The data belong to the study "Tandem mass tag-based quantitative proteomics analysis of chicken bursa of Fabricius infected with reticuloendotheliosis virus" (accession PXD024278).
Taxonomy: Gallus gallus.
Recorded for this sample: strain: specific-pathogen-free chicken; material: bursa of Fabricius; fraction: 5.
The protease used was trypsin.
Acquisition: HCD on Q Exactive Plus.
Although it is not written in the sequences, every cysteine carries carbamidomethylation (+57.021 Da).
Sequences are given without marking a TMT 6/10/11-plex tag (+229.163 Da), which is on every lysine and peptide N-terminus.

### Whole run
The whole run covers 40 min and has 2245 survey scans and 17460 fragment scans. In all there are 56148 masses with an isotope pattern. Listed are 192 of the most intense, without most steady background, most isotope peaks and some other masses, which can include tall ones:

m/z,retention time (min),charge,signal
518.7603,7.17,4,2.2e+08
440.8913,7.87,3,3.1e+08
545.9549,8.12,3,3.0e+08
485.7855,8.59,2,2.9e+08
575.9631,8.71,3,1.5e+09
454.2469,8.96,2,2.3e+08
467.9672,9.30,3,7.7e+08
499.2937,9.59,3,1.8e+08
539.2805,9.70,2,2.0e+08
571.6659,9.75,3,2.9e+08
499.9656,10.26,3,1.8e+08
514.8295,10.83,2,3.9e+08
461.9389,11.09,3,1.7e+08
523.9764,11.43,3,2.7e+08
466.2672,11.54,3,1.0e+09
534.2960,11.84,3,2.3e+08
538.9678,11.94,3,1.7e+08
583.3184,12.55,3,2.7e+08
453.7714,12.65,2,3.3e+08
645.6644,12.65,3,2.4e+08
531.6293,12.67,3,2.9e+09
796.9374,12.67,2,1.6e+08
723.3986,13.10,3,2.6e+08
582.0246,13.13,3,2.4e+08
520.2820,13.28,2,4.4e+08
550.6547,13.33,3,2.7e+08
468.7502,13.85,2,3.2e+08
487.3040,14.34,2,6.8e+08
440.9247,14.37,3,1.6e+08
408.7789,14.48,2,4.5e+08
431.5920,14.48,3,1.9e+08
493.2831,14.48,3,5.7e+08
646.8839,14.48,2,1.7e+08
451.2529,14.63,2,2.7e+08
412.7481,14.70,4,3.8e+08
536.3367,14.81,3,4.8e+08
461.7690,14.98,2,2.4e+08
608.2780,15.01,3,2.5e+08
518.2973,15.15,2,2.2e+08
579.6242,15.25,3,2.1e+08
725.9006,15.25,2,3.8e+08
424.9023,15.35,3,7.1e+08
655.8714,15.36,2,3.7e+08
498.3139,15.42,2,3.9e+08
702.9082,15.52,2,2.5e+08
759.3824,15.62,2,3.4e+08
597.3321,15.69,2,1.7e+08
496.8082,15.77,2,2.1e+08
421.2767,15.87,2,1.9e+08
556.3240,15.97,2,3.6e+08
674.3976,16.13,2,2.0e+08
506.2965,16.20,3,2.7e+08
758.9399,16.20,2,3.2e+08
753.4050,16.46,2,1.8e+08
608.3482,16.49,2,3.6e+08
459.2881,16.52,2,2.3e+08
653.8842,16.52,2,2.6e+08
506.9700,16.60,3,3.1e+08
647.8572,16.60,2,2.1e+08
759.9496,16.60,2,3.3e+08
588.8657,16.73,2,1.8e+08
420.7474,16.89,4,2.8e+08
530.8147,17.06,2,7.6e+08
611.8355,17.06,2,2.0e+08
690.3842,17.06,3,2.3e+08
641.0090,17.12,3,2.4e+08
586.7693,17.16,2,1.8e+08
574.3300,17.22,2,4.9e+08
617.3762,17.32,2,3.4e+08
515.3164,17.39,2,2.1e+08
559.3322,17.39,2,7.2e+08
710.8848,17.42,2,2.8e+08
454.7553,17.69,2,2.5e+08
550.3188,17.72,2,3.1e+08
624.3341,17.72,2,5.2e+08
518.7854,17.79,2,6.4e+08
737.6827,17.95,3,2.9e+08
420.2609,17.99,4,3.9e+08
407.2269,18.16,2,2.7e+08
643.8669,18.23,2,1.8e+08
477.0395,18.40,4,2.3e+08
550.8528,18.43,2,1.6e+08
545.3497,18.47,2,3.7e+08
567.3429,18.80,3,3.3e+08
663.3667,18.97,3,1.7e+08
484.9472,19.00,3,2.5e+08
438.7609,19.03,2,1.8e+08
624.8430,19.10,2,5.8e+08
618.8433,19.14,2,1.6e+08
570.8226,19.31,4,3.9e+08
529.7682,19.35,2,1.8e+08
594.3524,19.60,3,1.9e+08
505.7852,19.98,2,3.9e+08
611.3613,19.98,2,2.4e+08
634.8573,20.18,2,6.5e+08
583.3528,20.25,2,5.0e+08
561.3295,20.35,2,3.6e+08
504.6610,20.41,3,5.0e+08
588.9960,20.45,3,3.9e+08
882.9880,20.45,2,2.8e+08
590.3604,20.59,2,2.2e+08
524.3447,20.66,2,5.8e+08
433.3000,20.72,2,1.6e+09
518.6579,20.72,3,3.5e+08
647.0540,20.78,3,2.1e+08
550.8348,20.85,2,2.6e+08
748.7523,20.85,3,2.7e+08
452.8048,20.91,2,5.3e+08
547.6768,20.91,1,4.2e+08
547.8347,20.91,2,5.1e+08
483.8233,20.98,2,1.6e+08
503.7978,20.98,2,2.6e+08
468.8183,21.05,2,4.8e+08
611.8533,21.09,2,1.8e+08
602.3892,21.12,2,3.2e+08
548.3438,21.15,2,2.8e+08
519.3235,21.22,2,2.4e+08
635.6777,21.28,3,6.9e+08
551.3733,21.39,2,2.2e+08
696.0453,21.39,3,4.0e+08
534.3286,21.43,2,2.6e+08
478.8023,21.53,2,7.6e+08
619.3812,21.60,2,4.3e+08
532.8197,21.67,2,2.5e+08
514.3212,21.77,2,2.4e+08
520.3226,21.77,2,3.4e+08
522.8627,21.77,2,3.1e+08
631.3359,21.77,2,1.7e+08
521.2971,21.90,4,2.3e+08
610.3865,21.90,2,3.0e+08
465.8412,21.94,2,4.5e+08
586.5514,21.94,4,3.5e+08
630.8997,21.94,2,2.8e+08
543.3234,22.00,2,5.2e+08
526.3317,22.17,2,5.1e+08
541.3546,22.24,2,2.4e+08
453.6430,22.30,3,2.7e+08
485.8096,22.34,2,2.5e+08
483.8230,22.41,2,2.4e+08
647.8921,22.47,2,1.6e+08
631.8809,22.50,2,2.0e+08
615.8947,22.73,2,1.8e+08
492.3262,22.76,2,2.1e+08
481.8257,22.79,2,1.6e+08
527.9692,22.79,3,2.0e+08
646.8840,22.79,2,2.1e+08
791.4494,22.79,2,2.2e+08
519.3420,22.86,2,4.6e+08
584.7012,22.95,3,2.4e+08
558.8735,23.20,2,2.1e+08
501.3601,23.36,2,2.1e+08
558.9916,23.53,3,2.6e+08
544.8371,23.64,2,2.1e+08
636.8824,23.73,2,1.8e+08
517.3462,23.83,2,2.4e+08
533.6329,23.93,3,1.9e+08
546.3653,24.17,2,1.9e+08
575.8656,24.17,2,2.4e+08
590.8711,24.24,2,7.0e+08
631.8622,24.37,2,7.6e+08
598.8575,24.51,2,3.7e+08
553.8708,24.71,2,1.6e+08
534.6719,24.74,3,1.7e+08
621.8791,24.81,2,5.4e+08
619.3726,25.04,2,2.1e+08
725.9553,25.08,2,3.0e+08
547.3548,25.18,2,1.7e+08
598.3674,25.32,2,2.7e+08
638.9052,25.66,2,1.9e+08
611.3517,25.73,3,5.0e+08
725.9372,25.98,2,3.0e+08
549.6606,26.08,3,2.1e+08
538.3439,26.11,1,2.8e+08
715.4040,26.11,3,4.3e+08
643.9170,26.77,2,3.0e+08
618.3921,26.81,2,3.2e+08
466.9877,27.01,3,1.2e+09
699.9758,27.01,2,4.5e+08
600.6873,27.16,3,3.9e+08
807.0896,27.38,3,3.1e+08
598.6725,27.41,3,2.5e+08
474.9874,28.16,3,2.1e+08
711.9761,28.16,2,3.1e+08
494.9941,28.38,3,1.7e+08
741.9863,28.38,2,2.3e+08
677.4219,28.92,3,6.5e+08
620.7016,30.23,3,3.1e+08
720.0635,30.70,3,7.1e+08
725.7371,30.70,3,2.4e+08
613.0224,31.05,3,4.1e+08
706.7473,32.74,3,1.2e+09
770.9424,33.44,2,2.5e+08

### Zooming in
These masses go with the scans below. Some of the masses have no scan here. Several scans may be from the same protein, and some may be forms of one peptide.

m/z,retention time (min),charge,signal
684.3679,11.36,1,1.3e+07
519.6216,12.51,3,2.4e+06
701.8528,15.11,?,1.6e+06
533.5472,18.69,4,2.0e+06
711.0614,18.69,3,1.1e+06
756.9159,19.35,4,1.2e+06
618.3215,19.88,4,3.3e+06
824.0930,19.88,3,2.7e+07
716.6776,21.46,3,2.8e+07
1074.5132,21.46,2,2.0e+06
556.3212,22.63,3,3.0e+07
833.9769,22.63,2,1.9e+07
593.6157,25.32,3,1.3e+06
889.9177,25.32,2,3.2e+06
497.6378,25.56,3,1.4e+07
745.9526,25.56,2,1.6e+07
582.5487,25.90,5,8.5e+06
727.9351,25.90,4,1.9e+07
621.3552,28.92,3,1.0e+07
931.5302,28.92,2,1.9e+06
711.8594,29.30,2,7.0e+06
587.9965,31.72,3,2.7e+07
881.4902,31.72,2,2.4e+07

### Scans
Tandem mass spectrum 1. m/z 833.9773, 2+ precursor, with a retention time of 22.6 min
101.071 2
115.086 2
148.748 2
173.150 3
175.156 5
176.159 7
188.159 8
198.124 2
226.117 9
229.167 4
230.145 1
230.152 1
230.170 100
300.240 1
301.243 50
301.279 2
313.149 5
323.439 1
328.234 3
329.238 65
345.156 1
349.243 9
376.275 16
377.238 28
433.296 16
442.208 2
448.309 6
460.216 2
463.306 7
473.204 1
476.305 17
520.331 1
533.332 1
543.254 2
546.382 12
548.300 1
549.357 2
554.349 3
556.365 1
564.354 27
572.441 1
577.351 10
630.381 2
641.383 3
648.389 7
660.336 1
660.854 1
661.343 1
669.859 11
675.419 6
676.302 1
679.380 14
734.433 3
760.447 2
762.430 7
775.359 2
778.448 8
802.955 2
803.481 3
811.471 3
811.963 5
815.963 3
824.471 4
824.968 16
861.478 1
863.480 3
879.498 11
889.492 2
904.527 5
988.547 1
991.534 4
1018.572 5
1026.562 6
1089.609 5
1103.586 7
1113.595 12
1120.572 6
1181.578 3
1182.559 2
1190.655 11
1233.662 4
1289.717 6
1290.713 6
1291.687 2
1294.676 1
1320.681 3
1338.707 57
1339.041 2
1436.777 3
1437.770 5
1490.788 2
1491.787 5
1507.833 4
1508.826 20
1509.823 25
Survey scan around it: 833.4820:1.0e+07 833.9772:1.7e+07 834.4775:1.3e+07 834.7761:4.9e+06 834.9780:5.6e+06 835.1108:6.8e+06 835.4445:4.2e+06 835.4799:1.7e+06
Interpretation: VPQSFTVDTSK
Reliability: 99%
What each peak is: 101.07: immonium Q, 198.12: int PQ-28, 226.12: int PQ, 230.17: intact tag, 301.24: a1, 313.15: int PQS, 329.24: b1, 376.28: y1, 460.22: int PQSF, 463.31: y2, 548.30: y8-18(2+), 554.35: b3, 564.35: y3, 641.38: b4, 660.34: int PQSFTV, 660.85: y10-18(2+), 661.34: y10-17(2+), 669.86: y10(2+), 679.38: y4, 778.45: y5, 824.97: prec-18(2+), 861.48: y6-18, 879.50: y6, 889.49: b6, 1026.56: y7, 1103.59: b8, 1113.60: y8, 1338.71: y10

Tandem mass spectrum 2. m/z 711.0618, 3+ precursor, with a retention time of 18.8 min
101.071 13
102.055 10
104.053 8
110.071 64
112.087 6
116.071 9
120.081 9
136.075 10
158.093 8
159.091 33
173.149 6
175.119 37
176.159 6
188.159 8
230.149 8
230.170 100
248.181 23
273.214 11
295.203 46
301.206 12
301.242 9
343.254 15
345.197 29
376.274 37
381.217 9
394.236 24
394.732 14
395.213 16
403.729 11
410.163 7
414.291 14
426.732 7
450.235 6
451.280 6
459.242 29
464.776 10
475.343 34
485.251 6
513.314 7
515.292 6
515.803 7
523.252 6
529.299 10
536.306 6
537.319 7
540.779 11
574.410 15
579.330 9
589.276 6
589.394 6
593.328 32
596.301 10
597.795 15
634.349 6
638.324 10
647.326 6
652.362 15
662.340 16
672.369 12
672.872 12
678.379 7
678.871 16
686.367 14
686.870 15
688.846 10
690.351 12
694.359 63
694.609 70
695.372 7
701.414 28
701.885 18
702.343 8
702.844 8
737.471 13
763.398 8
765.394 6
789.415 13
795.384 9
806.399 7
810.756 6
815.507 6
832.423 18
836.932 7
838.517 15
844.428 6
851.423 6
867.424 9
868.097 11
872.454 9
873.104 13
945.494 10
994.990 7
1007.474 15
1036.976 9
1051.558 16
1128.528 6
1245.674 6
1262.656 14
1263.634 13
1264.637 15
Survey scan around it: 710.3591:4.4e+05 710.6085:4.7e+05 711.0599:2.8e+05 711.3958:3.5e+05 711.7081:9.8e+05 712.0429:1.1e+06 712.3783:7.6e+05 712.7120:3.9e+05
Interpretation: HLGN[Deamidated]HQYNVTYVVK
Reliability: 95%
What each peak is: 101.07: immonium Q, 110.07: immonium H, 136.08: immonium Y, 230.17: intact tag, 376.27: y1, 395.21: b5(2+), 450.24: b6-18(2+), 459.24: b6(2+), 475.34: y2, 540.78: b7(2+), 574.41: y3, 589.28: b8-17(2+), 597.80: b8(2+), 634.35: b4-18, 638.32: b9-18(2+), 647.33: b9(2+), 652.36: b4, 688.85: b10-18(2+), 737.47: y4, 789.42: b5, 838.52: y5

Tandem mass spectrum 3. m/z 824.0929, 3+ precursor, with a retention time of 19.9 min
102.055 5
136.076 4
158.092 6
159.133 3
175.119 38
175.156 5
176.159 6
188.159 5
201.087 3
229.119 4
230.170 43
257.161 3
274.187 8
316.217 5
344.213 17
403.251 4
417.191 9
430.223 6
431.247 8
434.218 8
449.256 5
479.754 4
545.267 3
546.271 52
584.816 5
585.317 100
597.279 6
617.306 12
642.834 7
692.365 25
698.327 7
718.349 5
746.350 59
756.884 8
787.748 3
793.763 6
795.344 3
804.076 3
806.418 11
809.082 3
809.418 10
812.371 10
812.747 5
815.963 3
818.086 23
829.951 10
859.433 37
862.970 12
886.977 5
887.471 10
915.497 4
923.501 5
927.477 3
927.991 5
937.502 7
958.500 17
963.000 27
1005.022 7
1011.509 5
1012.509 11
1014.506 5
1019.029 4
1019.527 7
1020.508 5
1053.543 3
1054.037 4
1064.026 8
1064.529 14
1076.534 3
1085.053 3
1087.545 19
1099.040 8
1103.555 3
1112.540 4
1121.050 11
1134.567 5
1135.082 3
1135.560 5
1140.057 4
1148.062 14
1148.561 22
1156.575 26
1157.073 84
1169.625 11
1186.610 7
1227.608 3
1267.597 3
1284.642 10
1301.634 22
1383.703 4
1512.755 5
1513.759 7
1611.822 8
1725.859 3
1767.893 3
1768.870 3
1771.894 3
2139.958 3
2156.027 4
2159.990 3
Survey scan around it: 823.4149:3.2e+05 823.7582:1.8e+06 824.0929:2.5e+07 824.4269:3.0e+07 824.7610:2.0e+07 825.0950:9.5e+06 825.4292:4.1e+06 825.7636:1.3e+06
Interpretation: NSDAEIVEVDKNTYCVR
Reliability: 99%
What each peak is: 102.06: immonium E, 136.08: immonium Y, 158.09: y1-17, 175.12: y1, 201.09: int AE, 229.12: int VE, 230.17: intact tag, 257.16: y2-17, 274.19: y2, 316.22: a1, 344.21: b1, 403.25: a2, 417.19: y3-17, 431.25: b2, 434.22: y3, 546.27: b3, 585.32: y7(2+), 597.28: y4, 617.31: b4, 642.83: y8(2+), 692.37: y9(2+), 698.33: y5, 746.35: b5, 756.88: y10(2+), 795.34: y6-17, 806.42: y11(2+), 812.37: y6, 818.09: prec-18(3+), 829.95: b11(2+), 859.43: b6, 862.97: y12(2+), 886.98: b12(2+), 927.48: y13(2+), 937.50: b13(2+), 958.50: b7, 963.00: y14(2+), 1011.51: y15-18(2+), 1019.03: b14(2+), 1019.53: b14(2+)+i, 1020.51: y15(2+), 1064.03: y16(2+), 1064.53: y16(2+)+i, 1087.55: b8, 1099.04: b15(2+), 1140.06: b16-17(2+), 1148.56: b16(2+), 1169.63: y7, 1186.61: b9, 1284.64: y8, 1301.63: b10, 1383.70: y9, 1512.76: y10, 1513.76: y10+i, 1611.82: y11

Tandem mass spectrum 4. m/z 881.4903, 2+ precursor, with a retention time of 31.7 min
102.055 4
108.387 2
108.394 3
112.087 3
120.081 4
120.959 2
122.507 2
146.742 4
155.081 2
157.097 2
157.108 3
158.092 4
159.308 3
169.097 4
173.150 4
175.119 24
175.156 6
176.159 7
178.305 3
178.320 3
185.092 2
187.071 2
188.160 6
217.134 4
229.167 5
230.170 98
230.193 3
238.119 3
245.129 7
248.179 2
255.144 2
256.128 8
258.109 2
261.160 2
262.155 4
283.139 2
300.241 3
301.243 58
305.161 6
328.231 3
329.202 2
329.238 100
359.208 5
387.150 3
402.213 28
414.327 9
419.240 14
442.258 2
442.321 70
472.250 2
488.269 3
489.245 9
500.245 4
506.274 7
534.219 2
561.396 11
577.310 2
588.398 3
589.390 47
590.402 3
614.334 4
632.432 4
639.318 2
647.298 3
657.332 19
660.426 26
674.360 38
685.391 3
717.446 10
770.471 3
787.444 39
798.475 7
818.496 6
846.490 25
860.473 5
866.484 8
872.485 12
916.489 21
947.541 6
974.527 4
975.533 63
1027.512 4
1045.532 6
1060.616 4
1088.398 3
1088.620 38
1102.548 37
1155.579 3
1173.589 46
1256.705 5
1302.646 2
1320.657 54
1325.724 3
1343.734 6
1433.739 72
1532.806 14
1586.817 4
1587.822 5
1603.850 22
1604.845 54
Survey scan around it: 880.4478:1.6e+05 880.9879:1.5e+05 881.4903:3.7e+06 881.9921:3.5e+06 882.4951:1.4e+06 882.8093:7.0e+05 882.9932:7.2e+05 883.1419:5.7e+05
Interpretation: VLFAGEEIPASPFR
Reliability: 99%
What each peak is: 102.06: immonium E, 112.09: immonium R-17, 120.08: immonium F, 157.10: int SP-28, 157.11: y1-18, 158.09: y1-17, 169.10: int PA, 175.12: y1, 185.09: int SP, 187.07: int GE, 217.13: int PF-28, 230.17: intact tag, 238.12: int PAS-18, 245.13: int PF, 256.13: int PAS, 258.11: int AGE, 261.16: int LF, 301.24: a1, 305.16: y2-17, 329.24: b1, 387.15: int AGEE, 402.21: y3-17, 414.33: a2, 419.24: y3, 442.32: b2, 489.25: y4-17, 500.25: int PASPF, 506.27: y4, 561.40: a3, 577.31: y5, 589.39: b3, 632.43: a4, 657.33: y6-17, 660.43: b4, 674.36: y6, 717.45: b5, 787.44: y7, 818.50: a6, 846.49: b6, 872.49: prec-18(2+), 916.49: y8, 947.54: a7, 975.53: b7, 1027.51: y9-18, 1045.53: y9, 1060.62: a8, 1088.62: b8, 1102.55: y10, 1155.58: y11-18, 1173.59: y11, 1256.71: b10, 1302.65: y12-18, 1320.66: y12, 1325.72: b11-18, 1343.73: b11, 1433.74: y13

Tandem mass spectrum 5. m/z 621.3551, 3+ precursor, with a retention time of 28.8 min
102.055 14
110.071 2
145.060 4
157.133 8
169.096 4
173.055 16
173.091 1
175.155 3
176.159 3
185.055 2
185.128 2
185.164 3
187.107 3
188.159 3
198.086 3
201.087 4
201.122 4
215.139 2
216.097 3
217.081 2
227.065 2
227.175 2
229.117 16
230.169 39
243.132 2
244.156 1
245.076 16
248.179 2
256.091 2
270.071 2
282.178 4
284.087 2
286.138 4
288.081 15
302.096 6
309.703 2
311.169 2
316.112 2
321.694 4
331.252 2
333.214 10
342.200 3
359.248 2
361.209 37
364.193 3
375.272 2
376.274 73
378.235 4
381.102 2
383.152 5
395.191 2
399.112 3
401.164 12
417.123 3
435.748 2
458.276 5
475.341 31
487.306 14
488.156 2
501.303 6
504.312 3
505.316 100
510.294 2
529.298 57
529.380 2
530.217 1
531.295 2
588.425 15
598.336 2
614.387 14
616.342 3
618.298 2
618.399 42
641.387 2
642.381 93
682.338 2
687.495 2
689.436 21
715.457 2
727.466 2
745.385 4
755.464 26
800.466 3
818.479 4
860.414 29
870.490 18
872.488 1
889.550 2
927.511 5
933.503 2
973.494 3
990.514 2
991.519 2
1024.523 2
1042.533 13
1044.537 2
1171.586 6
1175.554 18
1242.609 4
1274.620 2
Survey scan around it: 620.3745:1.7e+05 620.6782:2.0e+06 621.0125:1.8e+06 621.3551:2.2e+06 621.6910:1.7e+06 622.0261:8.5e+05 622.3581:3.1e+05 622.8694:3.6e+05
Interpretation: LN[Deamidated]GTEDLSDVIVK
Reliability: 98%
What each peak is: 102.06: immonium E, 230.17: intact tag, 359.25: y1-17, 376.27: y1, 458.28: b2, 475.34: y2, 487.31: a3, 588.43: y3, 598.34: b4-18, 616.34: b4, 687.50: y4, 745.39: b5, 860.41: b6, 889.55: y6, 973.49: b7, 1175.55: b9, 1274.62: b10

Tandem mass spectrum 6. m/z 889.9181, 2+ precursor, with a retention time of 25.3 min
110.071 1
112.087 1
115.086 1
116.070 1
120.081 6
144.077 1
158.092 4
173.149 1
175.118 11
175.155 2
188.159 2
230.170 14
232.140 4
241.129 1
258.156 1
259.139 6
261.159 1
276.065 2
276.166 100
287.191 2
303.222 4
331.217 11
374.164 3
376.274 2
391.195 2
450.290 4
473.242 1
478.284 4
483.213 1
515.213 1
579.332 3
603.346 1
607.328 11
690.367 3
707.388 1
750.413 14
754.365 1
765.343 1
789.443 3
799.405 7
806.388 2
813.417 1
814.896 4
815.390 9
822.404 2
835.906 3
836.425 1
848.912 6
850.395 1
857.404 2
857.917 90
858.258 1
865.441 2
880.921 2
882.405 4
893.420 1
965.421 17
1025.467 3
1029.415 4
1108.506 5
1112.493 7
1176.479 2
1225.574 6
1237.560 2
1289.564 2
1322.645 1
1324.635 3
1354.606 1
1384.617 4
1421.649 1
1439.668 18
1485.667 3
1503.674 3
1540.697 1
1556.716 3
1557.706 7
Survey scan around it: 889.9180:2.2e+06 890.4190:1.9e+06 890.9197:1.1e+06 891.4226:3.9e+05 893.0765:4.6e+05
Interpretation: TFEM[Oxidation]CDFIVDTR
Reliability: 99%
What each peak is: 112.09: immonium R-17, 120.08: immonium F, 158.09: y1-17, 175.12: y1, 230.17: intact tag, 258.16: y2-18, 259.14: y2-17, 261.16: int FI, 276.07: int CD, 276.17: y2, 303.22: a1, 331.22: b1, 374.16: y3-17, 391.20: y3, 450.29: a2, 478.28: b2, 579.33: a3, 603.35: y5, 607.33: b3, 690.37: b4-64, 750.41: y6, 754.37: b4, 850.40: b5-64, 857.92: prec-64(2+), 865.44: y7, 965.42: b6-64, 1025.47: y8, 1029.42: b6, 1108.51: y9-64, 1112.49: b7-64, 1176.48: b7, 1225.57: b8-64, 1289.56: b8, 1324.64: b9-64, 1384.62: y11-64, 1439.67: b10-64, 1485.67: b10-18, 1503.67: b10

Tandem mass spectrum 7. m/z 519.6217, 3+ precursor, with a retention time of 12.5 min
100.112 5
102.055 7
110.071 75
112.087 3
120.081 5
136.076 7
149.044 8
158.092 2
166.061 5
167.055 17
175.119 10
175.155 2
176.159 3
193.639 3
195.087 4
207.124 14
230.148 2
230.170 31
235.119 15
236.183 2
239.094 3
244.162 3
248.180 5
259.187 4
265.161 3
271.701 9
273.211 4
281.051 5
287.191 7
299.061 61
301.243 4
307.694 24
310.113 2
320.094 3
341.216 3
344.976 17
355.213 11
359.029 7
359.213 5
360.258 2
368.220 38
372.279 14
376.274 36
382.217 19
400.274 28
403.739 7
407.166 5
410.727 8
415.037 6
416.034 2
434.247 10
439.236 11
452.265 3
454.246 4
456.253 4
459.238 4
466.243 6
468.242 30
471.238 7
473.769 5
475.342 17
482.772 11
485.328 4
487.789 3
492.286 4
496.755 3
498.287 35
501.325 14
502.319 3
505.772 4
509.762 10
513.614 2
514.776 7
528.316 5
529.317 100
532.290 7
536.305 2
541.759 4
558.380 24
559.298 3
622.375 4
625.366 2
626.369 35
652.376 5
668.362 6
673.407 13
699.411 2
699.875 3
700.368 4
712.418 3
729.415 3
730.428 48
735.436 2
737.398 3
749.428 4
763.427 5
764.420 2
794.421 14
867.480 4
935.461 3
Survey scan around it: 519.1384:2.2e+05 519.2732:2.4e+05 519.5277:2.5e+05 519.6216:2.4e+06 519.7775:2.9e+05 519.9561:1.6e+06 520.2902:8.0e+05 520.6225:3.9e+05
Interpretation: GIEPHGN[Deamidated]M[Oxidation]VK
Reliability: 99%
What each peak is: 102.06: immonium E, 110.07: immonium H, 195.09: int HG, 207.12: int PH-28, 230.17: intact tag, 235.12: int PH, 287.19: b1, 310.11: int HGN[Deamidated], 372.28: a2, 376.27: y1, 382.22: b5(2+), 400.27: b2, 407.17: int PHGN[Deamidated], 410.73: b6(2+), 434.25: y6-64(2+), 459.24: b7-18(2+), 466.24: y6(2+), 468.24: b7(2+), 475.34: y2, 482.77: y7-64(2+), 498.29: prec-64(3+), 501.33: a3, 513.61: prec-18(3+), 514.78: y7(2+), 529.32: b3, 541.76: b8(2+), 558.38: y3-64, 622.38: y3, 626.37: b4, 673.41: y4-64, 730.43: y5-64, 735.44: a5, 737.40: y4, 763.43: b5, 794.42: y5, 867.48: y6-64

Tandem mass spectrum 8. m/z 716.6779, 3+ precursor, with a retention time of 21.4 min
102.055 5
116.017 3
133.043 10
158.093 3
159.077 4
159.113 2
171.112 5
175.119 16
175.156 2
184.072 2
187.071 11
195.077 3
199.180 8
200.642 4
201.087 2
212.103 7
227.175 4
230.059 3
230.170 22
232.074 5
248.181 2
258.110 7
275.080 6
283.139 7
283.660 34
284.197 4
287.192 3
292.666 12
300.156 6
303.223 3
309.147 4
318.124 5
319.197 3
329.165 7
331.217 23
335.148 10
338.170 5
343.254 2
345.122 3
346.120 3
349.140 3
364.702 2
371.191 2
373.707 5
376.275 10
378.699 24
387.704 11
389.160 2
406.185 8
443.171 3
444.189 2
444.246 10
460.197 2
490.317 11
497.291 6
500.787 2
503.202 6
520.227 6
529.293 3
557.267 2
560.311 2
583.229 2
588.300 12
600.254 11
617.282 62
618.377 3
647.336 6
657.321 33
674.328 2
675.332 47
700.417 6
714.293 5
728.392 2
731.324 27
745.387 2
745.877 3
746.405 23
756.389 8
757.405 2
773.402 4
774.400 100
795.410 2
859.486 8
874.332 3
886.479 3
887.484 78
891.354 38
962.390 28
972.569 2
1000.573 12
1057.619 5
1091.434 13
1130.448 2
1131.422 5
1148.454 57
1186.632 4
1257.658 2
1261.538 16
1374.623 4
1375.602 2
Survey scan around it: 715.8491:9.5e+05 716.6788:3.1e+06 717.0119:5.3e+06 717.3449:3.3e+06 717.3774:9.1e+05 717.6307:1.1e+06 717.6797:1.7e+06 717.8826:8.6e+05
Interpretation: TPCSVLIGEACNPNACR
Reliability: 99%
What each peak is: 102.06: immonium E, 133.04: immonium C(cam), 158.09: y1-17, 159.08: int GE-28, 171.11: int IG, 175.12: y1, 187.07: int GE, 199.18: int LI-28, 201.09: int EA, 212.10: int NP, 227.18: int LI, 230.17: intact tag, 232.07: int AC, 258.11: int GEA, 275.08: int CN, 283.14: int PNA, 284.20: int LIG, 300.16: int IGE, 303.22: a1, 309.15: y5(2+), 318.12: y2-17, 331.22: b1, 335.15: y2, 345.12: int PCS, 346.12: int ACN, 371.19: int IGEA, 389.16: y3-17, 406.19: y3, 443.17: int ACNP, 444.19: int PCSV, 503.20: y4-17, 520.23: y4, 560.31: a3, 588.30: b3, 600.25: y5-17, 617.28: y5, 647.34: a4, 657.32: b4-18, 675.33: b4, 714.29: y6-17, 731.32: y6, 746.41: a5, 756.39: b5-18, 774.40: b5, 859.49: a6, 874.33: y7-17, 887.48: b6, 891.35: y7, 962.39: y8, 972.57: a7, 1000.57: b7, 1091.43: y9, 1130.45: y10-18, 1131.42: y10-17, 1148.45: y10, 1186.63: b9, 1257.66: b10, 1261.54: y11, 1374.62: y12

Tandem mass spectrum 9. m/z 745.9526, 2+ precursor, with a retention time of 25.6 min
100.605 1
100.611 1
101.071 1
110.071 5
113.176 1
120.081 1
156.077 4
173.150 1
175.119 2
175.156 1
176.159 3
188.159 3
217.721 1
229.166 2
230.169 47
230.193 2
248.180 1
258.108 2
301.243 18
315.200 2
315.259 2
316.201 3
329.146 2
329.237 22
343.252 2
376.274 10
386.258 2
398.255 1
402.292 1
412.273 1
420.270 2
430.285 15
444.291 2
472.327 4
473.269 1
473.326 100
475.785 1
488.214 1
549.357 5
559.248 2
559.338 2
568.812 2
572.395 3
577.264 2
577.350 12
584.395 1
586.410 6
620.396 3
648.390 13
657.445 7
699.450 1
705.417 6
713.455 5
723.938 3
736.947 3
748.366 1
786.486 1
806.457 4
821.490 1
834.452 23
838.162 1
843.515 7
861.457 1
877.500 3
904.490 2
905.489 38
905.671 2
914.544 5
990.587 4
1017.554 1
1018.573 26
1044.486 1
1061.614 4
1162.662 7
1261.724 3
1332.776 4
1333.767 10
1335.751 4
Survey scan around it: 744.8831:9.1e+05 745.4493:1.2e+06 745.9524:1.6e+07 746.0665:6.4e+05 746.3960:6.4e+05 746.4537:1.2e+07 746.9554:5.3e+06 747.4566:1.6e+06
Interpretation: VTFAGEAIPK
Reliability: 99%
What each peak is: 120.08: immonium F, 230.17: intact tag, 258.11: int AGE, 301.24: a1, 329.15: int AGEA, 329.24: b1, 376.27: y1, 402.29: a2, 412.27: b2-18, 430.29: b2, 473.33: y2, 549.36: a3, 559.34: b3-18, 577.35: b3, 586.41: y3, 620.40: a4, 648.39: b4, 657.45: y4, 705.42: b5, 736.95: prec-18(2+), 786.49: y5, 806.46: a6, 834.45: b6, 843.52: y6, 877.50: a7, 905.49: b7, 914.54: y7, 1018.57: b8, 1061.61: y8, 1162.66: y9

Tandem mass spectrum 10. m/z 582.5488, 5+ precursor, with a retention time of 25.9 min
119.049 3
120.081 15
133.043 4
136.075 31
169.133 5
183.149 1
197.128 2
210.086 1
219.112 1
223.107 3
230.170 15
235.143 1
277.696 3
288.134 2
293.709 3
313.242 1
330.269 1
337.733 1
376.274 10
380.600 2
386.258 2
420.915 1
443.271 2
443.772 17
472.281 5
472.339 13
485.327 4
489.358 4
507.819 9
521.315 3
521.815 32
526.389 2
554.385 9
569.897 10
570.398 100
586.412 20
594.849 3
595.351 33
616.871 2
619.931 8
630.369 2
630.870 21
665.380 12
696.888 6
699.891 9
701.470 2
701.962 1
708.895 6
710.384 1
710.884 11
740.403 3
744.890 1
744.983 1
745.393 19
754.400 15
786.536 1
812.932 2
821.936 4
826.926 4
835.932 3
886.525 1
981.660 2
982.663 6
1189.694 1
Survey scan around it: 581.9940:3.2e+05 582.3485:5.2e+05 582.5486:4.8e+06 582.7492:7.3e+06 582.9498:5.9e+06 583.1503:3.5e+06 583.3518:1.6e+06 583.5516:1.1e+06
Interpretation: SKPDGVFACSYVPVKPIK
Reliability: 99%
What each peak is: 120.08: immonium F, 133.04: immonium C(cam), 136.08: immonium Y, 169.13: int VP-28, 197.13: int VP, 219.11: int FA, 230.17: intact tag, 293.71: y3(2+), 337.73: b2(2+), 376.27: y1, 380.60: y6(3+), 386.26: b3(2+), 443.77: b4(2+), 472.28: b5(2+), 472.34: y4(2+), 489.36: y2, 521.82: b6(2+), 554.39: int PVK, 570.40: y6(2+), 586.41: y3, 595.35: b7(2+), 619.93: y7(2+), 630.87: b8(2+), 710.88: b9(2+), 744.98: y9(2+), 745.39: b10-18(2+), 754.40: b10(2+), 826.93: b11-18(2+), 835.93: b11(2+), 1189.69: b7

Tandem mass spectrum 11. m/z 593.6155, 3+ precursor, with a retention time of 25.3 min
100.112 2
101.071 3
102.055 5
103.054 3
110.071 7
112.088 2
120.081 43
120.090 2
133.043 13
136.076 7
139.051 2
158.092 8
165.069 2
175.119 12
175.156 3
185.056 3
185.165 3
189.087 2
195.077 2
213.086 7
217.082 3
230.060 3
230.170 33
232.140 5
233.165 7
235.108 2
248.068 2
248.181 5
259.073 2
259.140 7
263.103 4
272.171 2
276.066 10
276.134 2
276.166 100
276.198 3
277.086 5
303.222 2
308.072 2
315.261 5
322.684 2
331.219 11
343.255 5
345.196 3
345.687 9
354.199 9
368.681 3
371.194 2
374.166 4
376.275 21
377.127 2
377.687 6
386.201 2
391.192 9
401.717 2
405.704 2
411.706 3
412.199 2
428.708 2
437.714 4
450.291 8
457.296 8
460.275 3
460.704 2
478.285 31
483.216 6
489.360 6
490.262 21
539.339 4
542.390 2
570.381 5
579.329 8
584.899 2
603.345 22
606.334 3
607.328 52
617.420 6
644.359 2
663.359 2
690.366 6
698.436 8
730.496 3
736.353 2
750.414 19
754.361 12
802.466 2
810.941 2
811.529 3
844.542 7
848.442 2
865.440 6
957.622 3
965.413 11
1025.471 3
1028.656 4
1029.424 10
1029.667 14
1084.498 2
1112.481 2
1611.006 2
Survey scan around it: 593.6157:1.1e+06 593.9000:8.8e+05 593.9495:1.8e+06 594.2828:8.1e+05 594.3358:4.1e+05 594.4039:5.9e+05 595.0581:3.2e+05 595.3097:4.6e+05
Same neutral mass as scan 6, at another charge and at about the same time. Recurring here: scan 6's b6, y1, y2, y3, y5, y6, y7 and y8.
Interpretation: TFEM[Oxidation]CDFIVDTR
Reliability: 99%
What each peak is: 102.06: immonium E, 112.09: immonium R-17, 120.08: immonium F, 133.04: immonium C(cam), 158.09: y1-17, 175.12: y1, 189.09: int DT-28, 217.08: int DT, 230.17: intact tag, 235.11: int DF-28, 248.07: int CD-28, 259.07: int EM[Oxidation]-18, 259.14: y2-17, 263.10: int DF, 276.07: int CD, 276.17: y2, 277.09: int EM[Oxidation], 303.22: a1, 308.07: int M[Oxidation]C, 331.22: b1, 374.17: y3-17, 391.19: y3, 450.29: a2, 460.28: b2-18, 478.29: b2, 490.26: y4, 579.33: a3, 603.35: y5, 607.33: b3, 690.37: b4-64, 736.35: b4-18, 750.41: y6, 754.36: b4, 865.44: y7, 1025.47: y8, 1029.42: b6

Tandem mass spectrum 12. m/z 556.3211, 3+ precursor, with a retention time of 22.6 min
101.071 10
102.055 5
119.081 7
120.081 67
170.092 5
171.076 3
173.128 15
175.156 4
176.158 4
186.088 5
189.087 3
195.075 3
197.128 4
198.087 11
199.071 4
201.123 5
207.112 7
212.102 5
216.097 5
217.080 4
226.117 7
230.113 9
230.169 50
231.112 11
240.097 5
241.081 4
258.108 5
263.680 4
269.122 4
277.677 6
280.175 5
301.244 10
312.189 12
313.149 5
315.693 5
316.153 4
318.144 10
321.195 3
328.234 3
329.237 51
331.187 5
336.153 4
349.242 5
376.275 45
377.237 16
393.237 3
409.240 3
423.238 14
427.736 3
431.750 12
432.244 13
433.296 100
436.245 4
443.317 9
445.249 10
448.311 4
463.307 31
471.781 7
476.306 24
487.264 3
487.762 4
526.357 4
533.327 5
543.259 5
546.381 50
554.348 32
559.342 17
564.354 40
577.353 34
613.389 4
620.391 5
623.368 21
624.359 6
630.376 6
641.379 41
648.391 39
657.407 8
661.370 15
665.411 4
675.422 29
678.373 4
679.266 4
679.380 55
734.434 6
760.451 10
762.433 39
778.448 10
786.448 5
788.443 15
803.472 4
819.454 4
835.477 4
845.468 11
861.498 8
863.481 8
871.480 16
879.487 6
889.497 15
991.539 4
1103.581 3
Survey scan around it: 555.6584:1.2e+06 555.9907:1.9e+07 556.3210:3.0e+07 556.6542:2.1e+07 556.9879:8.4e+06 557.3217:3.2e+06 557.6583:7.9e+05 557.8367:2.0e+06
Same neutral mass as scan 1, in a different charge state and at about the same time. Shared peaks include that scan's b6, b8, y1, y2, y3, y4, y5 and y6.
Interpretation: VPQSFTVDTSK
Reliability: 99%
What each peak is: 101.07: immonium Q, 120.08: immonium F, 230.17: intact tag, 301.24: a1, 313.15: int PQS, 318.14: int SFT-18, 329.24: b1, 331.19: y4-18(2+), 336.15: int SFT, 376.28: y1, 463.31: y2, 526.36: a3, 554.35: b3, 564.35: y3, 613.39: a4, 623.37: b4-18, 624.36: b4-17, 641.38: b4, 661.37: y4-18, 679.38: y4, 760.45: a5, 778.45: y5, 788.44: b5, 861.50: a6, 871.48: b6-18, 879.49: y6, 889.50: b6, 1103.58: b8

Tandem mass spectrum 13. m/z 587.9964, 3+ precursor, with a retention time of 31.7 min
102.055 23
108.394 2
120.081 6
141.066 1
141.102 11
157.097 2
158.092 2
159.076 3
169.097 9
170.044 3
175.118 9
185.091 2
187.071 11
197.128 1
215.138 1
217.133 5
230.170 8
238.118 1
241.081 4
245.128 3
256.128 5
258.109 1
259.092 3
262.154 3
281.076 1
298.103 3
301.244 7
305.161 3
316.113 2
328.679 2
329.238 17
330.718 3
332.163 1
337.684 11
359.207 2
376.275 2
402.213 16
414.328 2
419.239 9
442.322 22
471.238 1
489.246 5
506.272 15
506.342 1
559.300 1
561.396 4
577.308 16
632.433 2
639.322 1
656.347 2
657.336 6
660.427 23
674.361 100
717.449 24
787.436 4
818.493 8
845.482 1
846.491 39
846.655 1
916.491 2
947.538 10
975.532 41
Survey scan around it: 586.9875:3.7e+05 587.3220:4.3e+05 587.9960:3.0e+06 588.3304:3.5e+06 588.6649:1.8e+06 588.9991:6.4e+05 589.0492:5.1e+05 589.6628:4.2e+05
The same neutral mass as scan 4, at another charge and at about the same time. The peaks in common include scan 4's b6, b7, y1, y3, y4, y5, y6 and y8.
Interpretation: VLFAGEEIPASPFR
Reliability: 99%
What each peak is: 102.06: immonium E, 120.08: immonium F, 141.07: int AS-18, 141.10: int PA-28, 157.10: int SP-28, 158.09: y1-17, 159.08: int AS, 169.10: int PA, 175.12: y1, 185.09: int SP, 187.07: int GE, 230.17: intact tag, 238.12: int PAS-18, 241.08: int EE-18, 245.13: y4-17(2+), 256.13: int PAS, 258.11: int AGE, 259.09: int EE, 298.10: int GEE-18, 301.24: a1, 305.16: y2-17, 316.11: int GEE, 328.68: y6-18(2+), 329.24: b1, 337.68: y6(2+), 402.21: y3-17, 414.33: a2, 419.24: y3, 442.32: b2, 489.25: y4-17, 506.27: y4, 559.30: y5-18, 561.40: a3, 577.31: y5, 632.43: a4, 656.35: y6-18, 657.34: y6-17, 660.43: b4, 674.36: y6, 717.45: b5, 818.49: a6, 846.49: b6, 916.49: y8, 947.54: a7, 975.53: b7

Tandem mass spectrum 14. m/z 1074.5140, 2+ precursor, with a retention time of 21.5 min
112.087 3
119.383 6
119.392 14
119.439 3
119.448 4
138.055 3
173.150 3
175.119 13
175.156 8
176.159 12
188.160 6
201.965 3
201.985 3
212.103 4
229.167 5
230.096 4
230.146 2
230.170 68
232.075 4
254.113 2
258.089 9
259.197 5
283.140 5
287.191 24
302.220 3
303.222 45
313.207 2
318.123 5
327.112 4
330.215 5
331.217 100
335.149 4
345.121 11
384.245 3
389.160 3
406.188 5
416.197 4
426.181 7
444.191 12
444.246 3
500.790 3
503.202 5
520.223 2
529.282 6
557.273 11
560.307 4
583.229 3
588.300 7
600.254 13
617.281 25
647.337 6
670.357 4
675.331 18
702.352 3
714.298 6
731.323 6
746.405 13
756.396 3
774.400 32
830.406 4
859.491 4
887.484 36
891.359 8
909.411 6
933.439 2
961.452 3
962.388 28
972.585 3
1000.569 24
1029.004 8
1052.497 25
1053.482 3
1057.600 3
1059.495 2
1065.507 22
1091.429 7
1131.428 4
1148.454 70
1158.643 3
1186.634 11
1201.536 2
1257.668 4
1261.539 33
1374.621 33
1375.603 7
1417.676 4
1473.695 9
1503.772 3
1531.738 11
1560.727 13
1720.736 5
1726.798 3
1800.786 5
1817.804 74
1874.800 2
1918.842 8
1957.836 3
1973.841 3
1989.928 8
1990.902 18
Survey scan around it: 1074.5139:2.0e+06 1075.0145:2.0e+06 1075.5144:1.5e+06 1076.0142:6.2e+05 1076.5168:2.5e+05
Same neutral mass as scan 8, at another charge and at about the same time. The peaks in common include scan 8's y5, y6, y7, y8, y9, y10, y11 and y12.
Interpretation: TPCSVLIGEACNPNACR
Reliability: 99%
What each peak is: 112.09: immonium R-17, 175.12: y1, 212.10: int NP, 230.10: int PC-28, 230.17: intact tag, 232.08: int AC, 258.09: int PC, 283.14: int PNA, 303.22: a1, 318.12: y2-17, 327.11: int PCS-18, 331.22: b1, 335.15: y2, 345.12: int PCS, 389.16: y3-17, 406.19: y3, 444.19: int PCSV, 503.20: y4-17, 520.22: y4, 557.27: int PCSVL, 560.31: a3, 588.30: b3, 600.25: y5-17, 617.28: y5, 647.34: a4, 670.36: int PCSVLI, 675.33: b4, 714.30: y6-17, 731.32: y6, 746.41: a5, 756.40: b5-18, 774.40: b5, 859.49: a6, 887.48: b6, 891.36: y7, 909.41: y16(2+), 962.39: y8, 1000.57: b7, 1057.60: b8, 1065.51: prec-18(2+), 1091.43: y9, 1131.43: y10-17, 1148.45: y10, 1158.64: a9, 1186.63: b9, 1257.67: b10, 1261.54: y11, 1374.62: y12, 1473.70: y13, 1531.74: b12, 1560.73: y14, 1720.74: y15, 1800.79: y16-17, 1817.80: y16

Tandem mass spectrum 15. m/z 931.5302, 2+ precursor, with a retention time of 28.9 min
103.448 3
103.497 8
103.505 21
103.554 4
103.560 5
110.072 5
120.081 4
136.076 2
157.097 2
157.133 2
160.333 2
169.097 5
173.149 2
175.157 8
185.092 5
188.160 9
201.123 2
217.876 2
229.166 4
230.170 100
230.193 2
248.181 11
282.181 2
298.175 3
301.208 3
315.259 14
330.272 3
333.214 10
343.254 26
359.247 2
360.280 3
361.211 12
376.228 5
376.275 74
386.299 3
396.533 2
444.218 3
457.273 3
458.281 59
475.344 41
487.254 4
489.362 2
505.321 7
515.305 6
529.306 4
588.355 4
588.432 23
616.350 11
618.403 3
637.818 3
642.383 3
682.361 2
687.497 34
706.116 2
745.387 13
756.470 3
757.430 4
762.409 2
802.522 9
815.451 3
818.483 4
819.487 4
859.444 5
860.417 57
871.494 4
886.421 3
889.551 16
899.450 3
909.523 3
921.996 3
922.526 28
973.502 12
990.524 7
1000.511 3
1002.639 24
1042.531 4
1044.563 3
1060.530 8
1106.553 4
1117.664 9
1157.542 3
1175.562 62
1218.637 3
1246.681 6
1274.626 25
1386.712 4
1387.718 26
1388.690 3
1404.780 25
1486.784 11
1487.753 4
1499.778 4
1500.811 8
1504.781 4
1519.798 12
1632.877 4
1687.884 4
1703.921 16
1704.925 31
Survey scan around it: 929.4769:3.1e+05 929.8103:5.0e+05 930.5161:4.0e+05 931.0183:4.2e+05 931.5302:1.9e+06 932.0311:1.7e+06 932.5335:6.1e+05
Same neutral mass as scan 5, in a different charge state and at about the same time. The peaks in common include that scan's b7, b9, b10, y1, y2, y3, y4 and y6.
Interpretation: LN[Deamidated]GTEDLSDVIVK
Reliability: 99%
What each peak is: 201.12: int LS, 230.17: intact tag, 315.26: a1, 343.25: b1, 359.25: y1-17, 376.28: y1, 458.28: b2, 475.34: y2, 515.31: b3, 588.36: a4, 588.43: y3, 616.35: b4, 687.50: y4, 745.39: b5, 802.52: y5, 860.42: b6, 889.55: y6, 922.53: prec-18(2+), 973.50: b7, 1002.64: y7, 1042.53: b8-18, 1060.53: b8, 1117.66: y8, 1157.54: b9-18, 1175.56: b9, 1274.63: b10, 1387.72: b11, 1404.78: y11, 1486.78: b12, 1519.80: y12

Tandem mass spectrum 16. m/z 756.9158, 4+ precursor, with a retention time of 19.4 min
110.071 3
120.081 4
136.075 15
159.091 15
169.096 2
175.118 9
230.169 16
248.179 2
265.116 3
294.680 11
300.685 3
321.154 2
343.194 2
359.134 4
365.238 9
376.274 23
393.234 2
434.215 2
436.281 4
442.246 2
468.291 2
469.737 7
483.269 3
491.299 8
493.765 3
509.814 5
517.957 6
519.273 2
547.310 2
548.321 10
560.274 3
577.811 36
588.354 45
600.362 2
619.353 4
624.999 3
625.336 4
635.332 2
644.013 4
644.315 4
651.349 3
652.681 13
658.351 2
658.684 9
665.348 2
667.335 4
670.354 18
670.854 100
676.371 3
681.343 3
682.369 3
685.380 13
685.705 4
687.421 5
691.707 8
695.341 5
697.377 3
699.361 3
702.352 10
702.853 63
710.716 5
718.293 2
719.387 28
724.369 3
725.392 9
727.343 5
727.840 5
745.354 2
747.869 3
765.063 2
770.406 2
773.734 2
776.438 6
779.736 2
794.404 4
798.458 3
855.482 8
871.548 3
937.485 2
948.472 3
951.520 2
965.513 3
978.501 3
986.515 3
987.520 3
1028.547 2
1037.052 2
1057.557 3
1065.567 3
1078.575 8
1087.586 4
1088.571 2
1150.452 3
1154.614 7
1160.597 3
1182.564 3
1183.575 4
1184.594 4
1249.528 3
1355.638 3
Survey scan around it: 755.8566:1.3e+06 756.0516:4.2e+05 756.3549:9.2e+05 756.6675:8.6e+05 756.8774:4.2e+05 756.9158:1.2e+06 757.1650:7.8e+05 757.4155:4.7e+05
Interpretation: RVDIHDNKDGTYTVTYVPDK at M+1
Reliability: 99%
What each peak is: 110.07: immonium H, 136.08: immonium Y, 230.17: intact tag, 294.68: y3(2+), 300.69: b3(2+), 376.27: y1, 483.27: b6(2+), 491.30: y2, 517.96: b9(3+), 588.35: y3, 600.36: b3, 625.00: b12(3+), 625.34: b12(3+)+i, 658.68: b13(3+), 687.42: y4, 691.71: b14(3+), 725.39: b15(3+), 776.44: b9(2+), 779.74: b16(3+), 794.40: y12(2+), 951.52: y6, 987.52: b13(2+), 1028.55: b14-17(2+), 1037.05: b14(2+), 1078.58: b15-18(2+), 1087.59: b15(2+), 1160.60: b16-17(2+)

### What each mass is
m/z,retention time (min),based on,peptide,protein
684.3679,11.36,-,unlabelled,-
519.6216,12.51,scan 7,GIEPHGN[Deamidated]M[Oxidation]VK,FLNB
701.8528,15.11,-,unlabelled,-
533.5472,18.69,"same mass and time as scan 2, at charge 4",HLGN[Deamidated]HQYNVTYVVK,FLNB
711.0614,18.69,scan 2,HLGN[Deamidated]HQYNVTYVVK,FLNB
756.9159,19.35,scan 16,RVDIHDNKDGTYTVTYVPDK at M+1,FLNB
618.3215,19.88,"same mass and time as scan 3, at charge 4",NSDAEIVEVDKNTYCVR,FLNB
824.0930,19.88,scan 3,NSDAEIVEVDKNTYCVR,FLNB
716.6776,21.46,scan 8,TPCSVLIGEACNPNACR,FLNB
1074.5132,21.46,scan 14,TPCSVLIGEACNPNACR,FLNB
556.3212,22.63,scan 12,VPQSFTVDTSK,FLNB
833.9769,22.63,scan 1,VPQSFTVDTSK,FLNB
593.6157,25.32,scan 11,TFEM[Oxidation]CDFIVDTR,FLNB
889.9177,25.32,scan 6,TFEM[Oxidation]CDFIVDTR,FLNB
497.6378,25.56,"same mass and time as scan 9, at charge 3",VTFAGEAIPK,FLNB
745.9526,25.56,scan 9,VTFAGEAIPK,FLNB
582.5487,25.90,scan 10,SKPDGVFACSYVPVKPIK,FLNB
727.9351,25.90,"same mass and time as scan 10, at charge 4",SKPDGVFACSYVPVKPIK,FLNB
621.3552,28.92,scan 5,LN[Deamidated]GTEDLSDVIVK,NCAPH
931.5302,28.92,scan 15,LN[Deamidated]GTEDLSDVIVK,NCAPH
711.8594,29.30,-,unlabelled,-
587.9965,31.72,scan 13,VLFAGEEIPASPFR,FLNB
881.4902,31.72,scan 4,VLFAGEEIPASPFR,FLNB

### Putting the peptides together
- Scans 1, 2, 3, 4, 6, 7, 8, 9, 10, 11, 12, 13, 14 and 16: 10 peptides of Filamin B (FLNB, A0A1D5NYG3). These scans cover residues 282-291, 449-475, 717-734, 842-855, 1458-1468, 1614-1633, 2067-2078, 2190-2206 and 2613-2626 of its 2652 residues.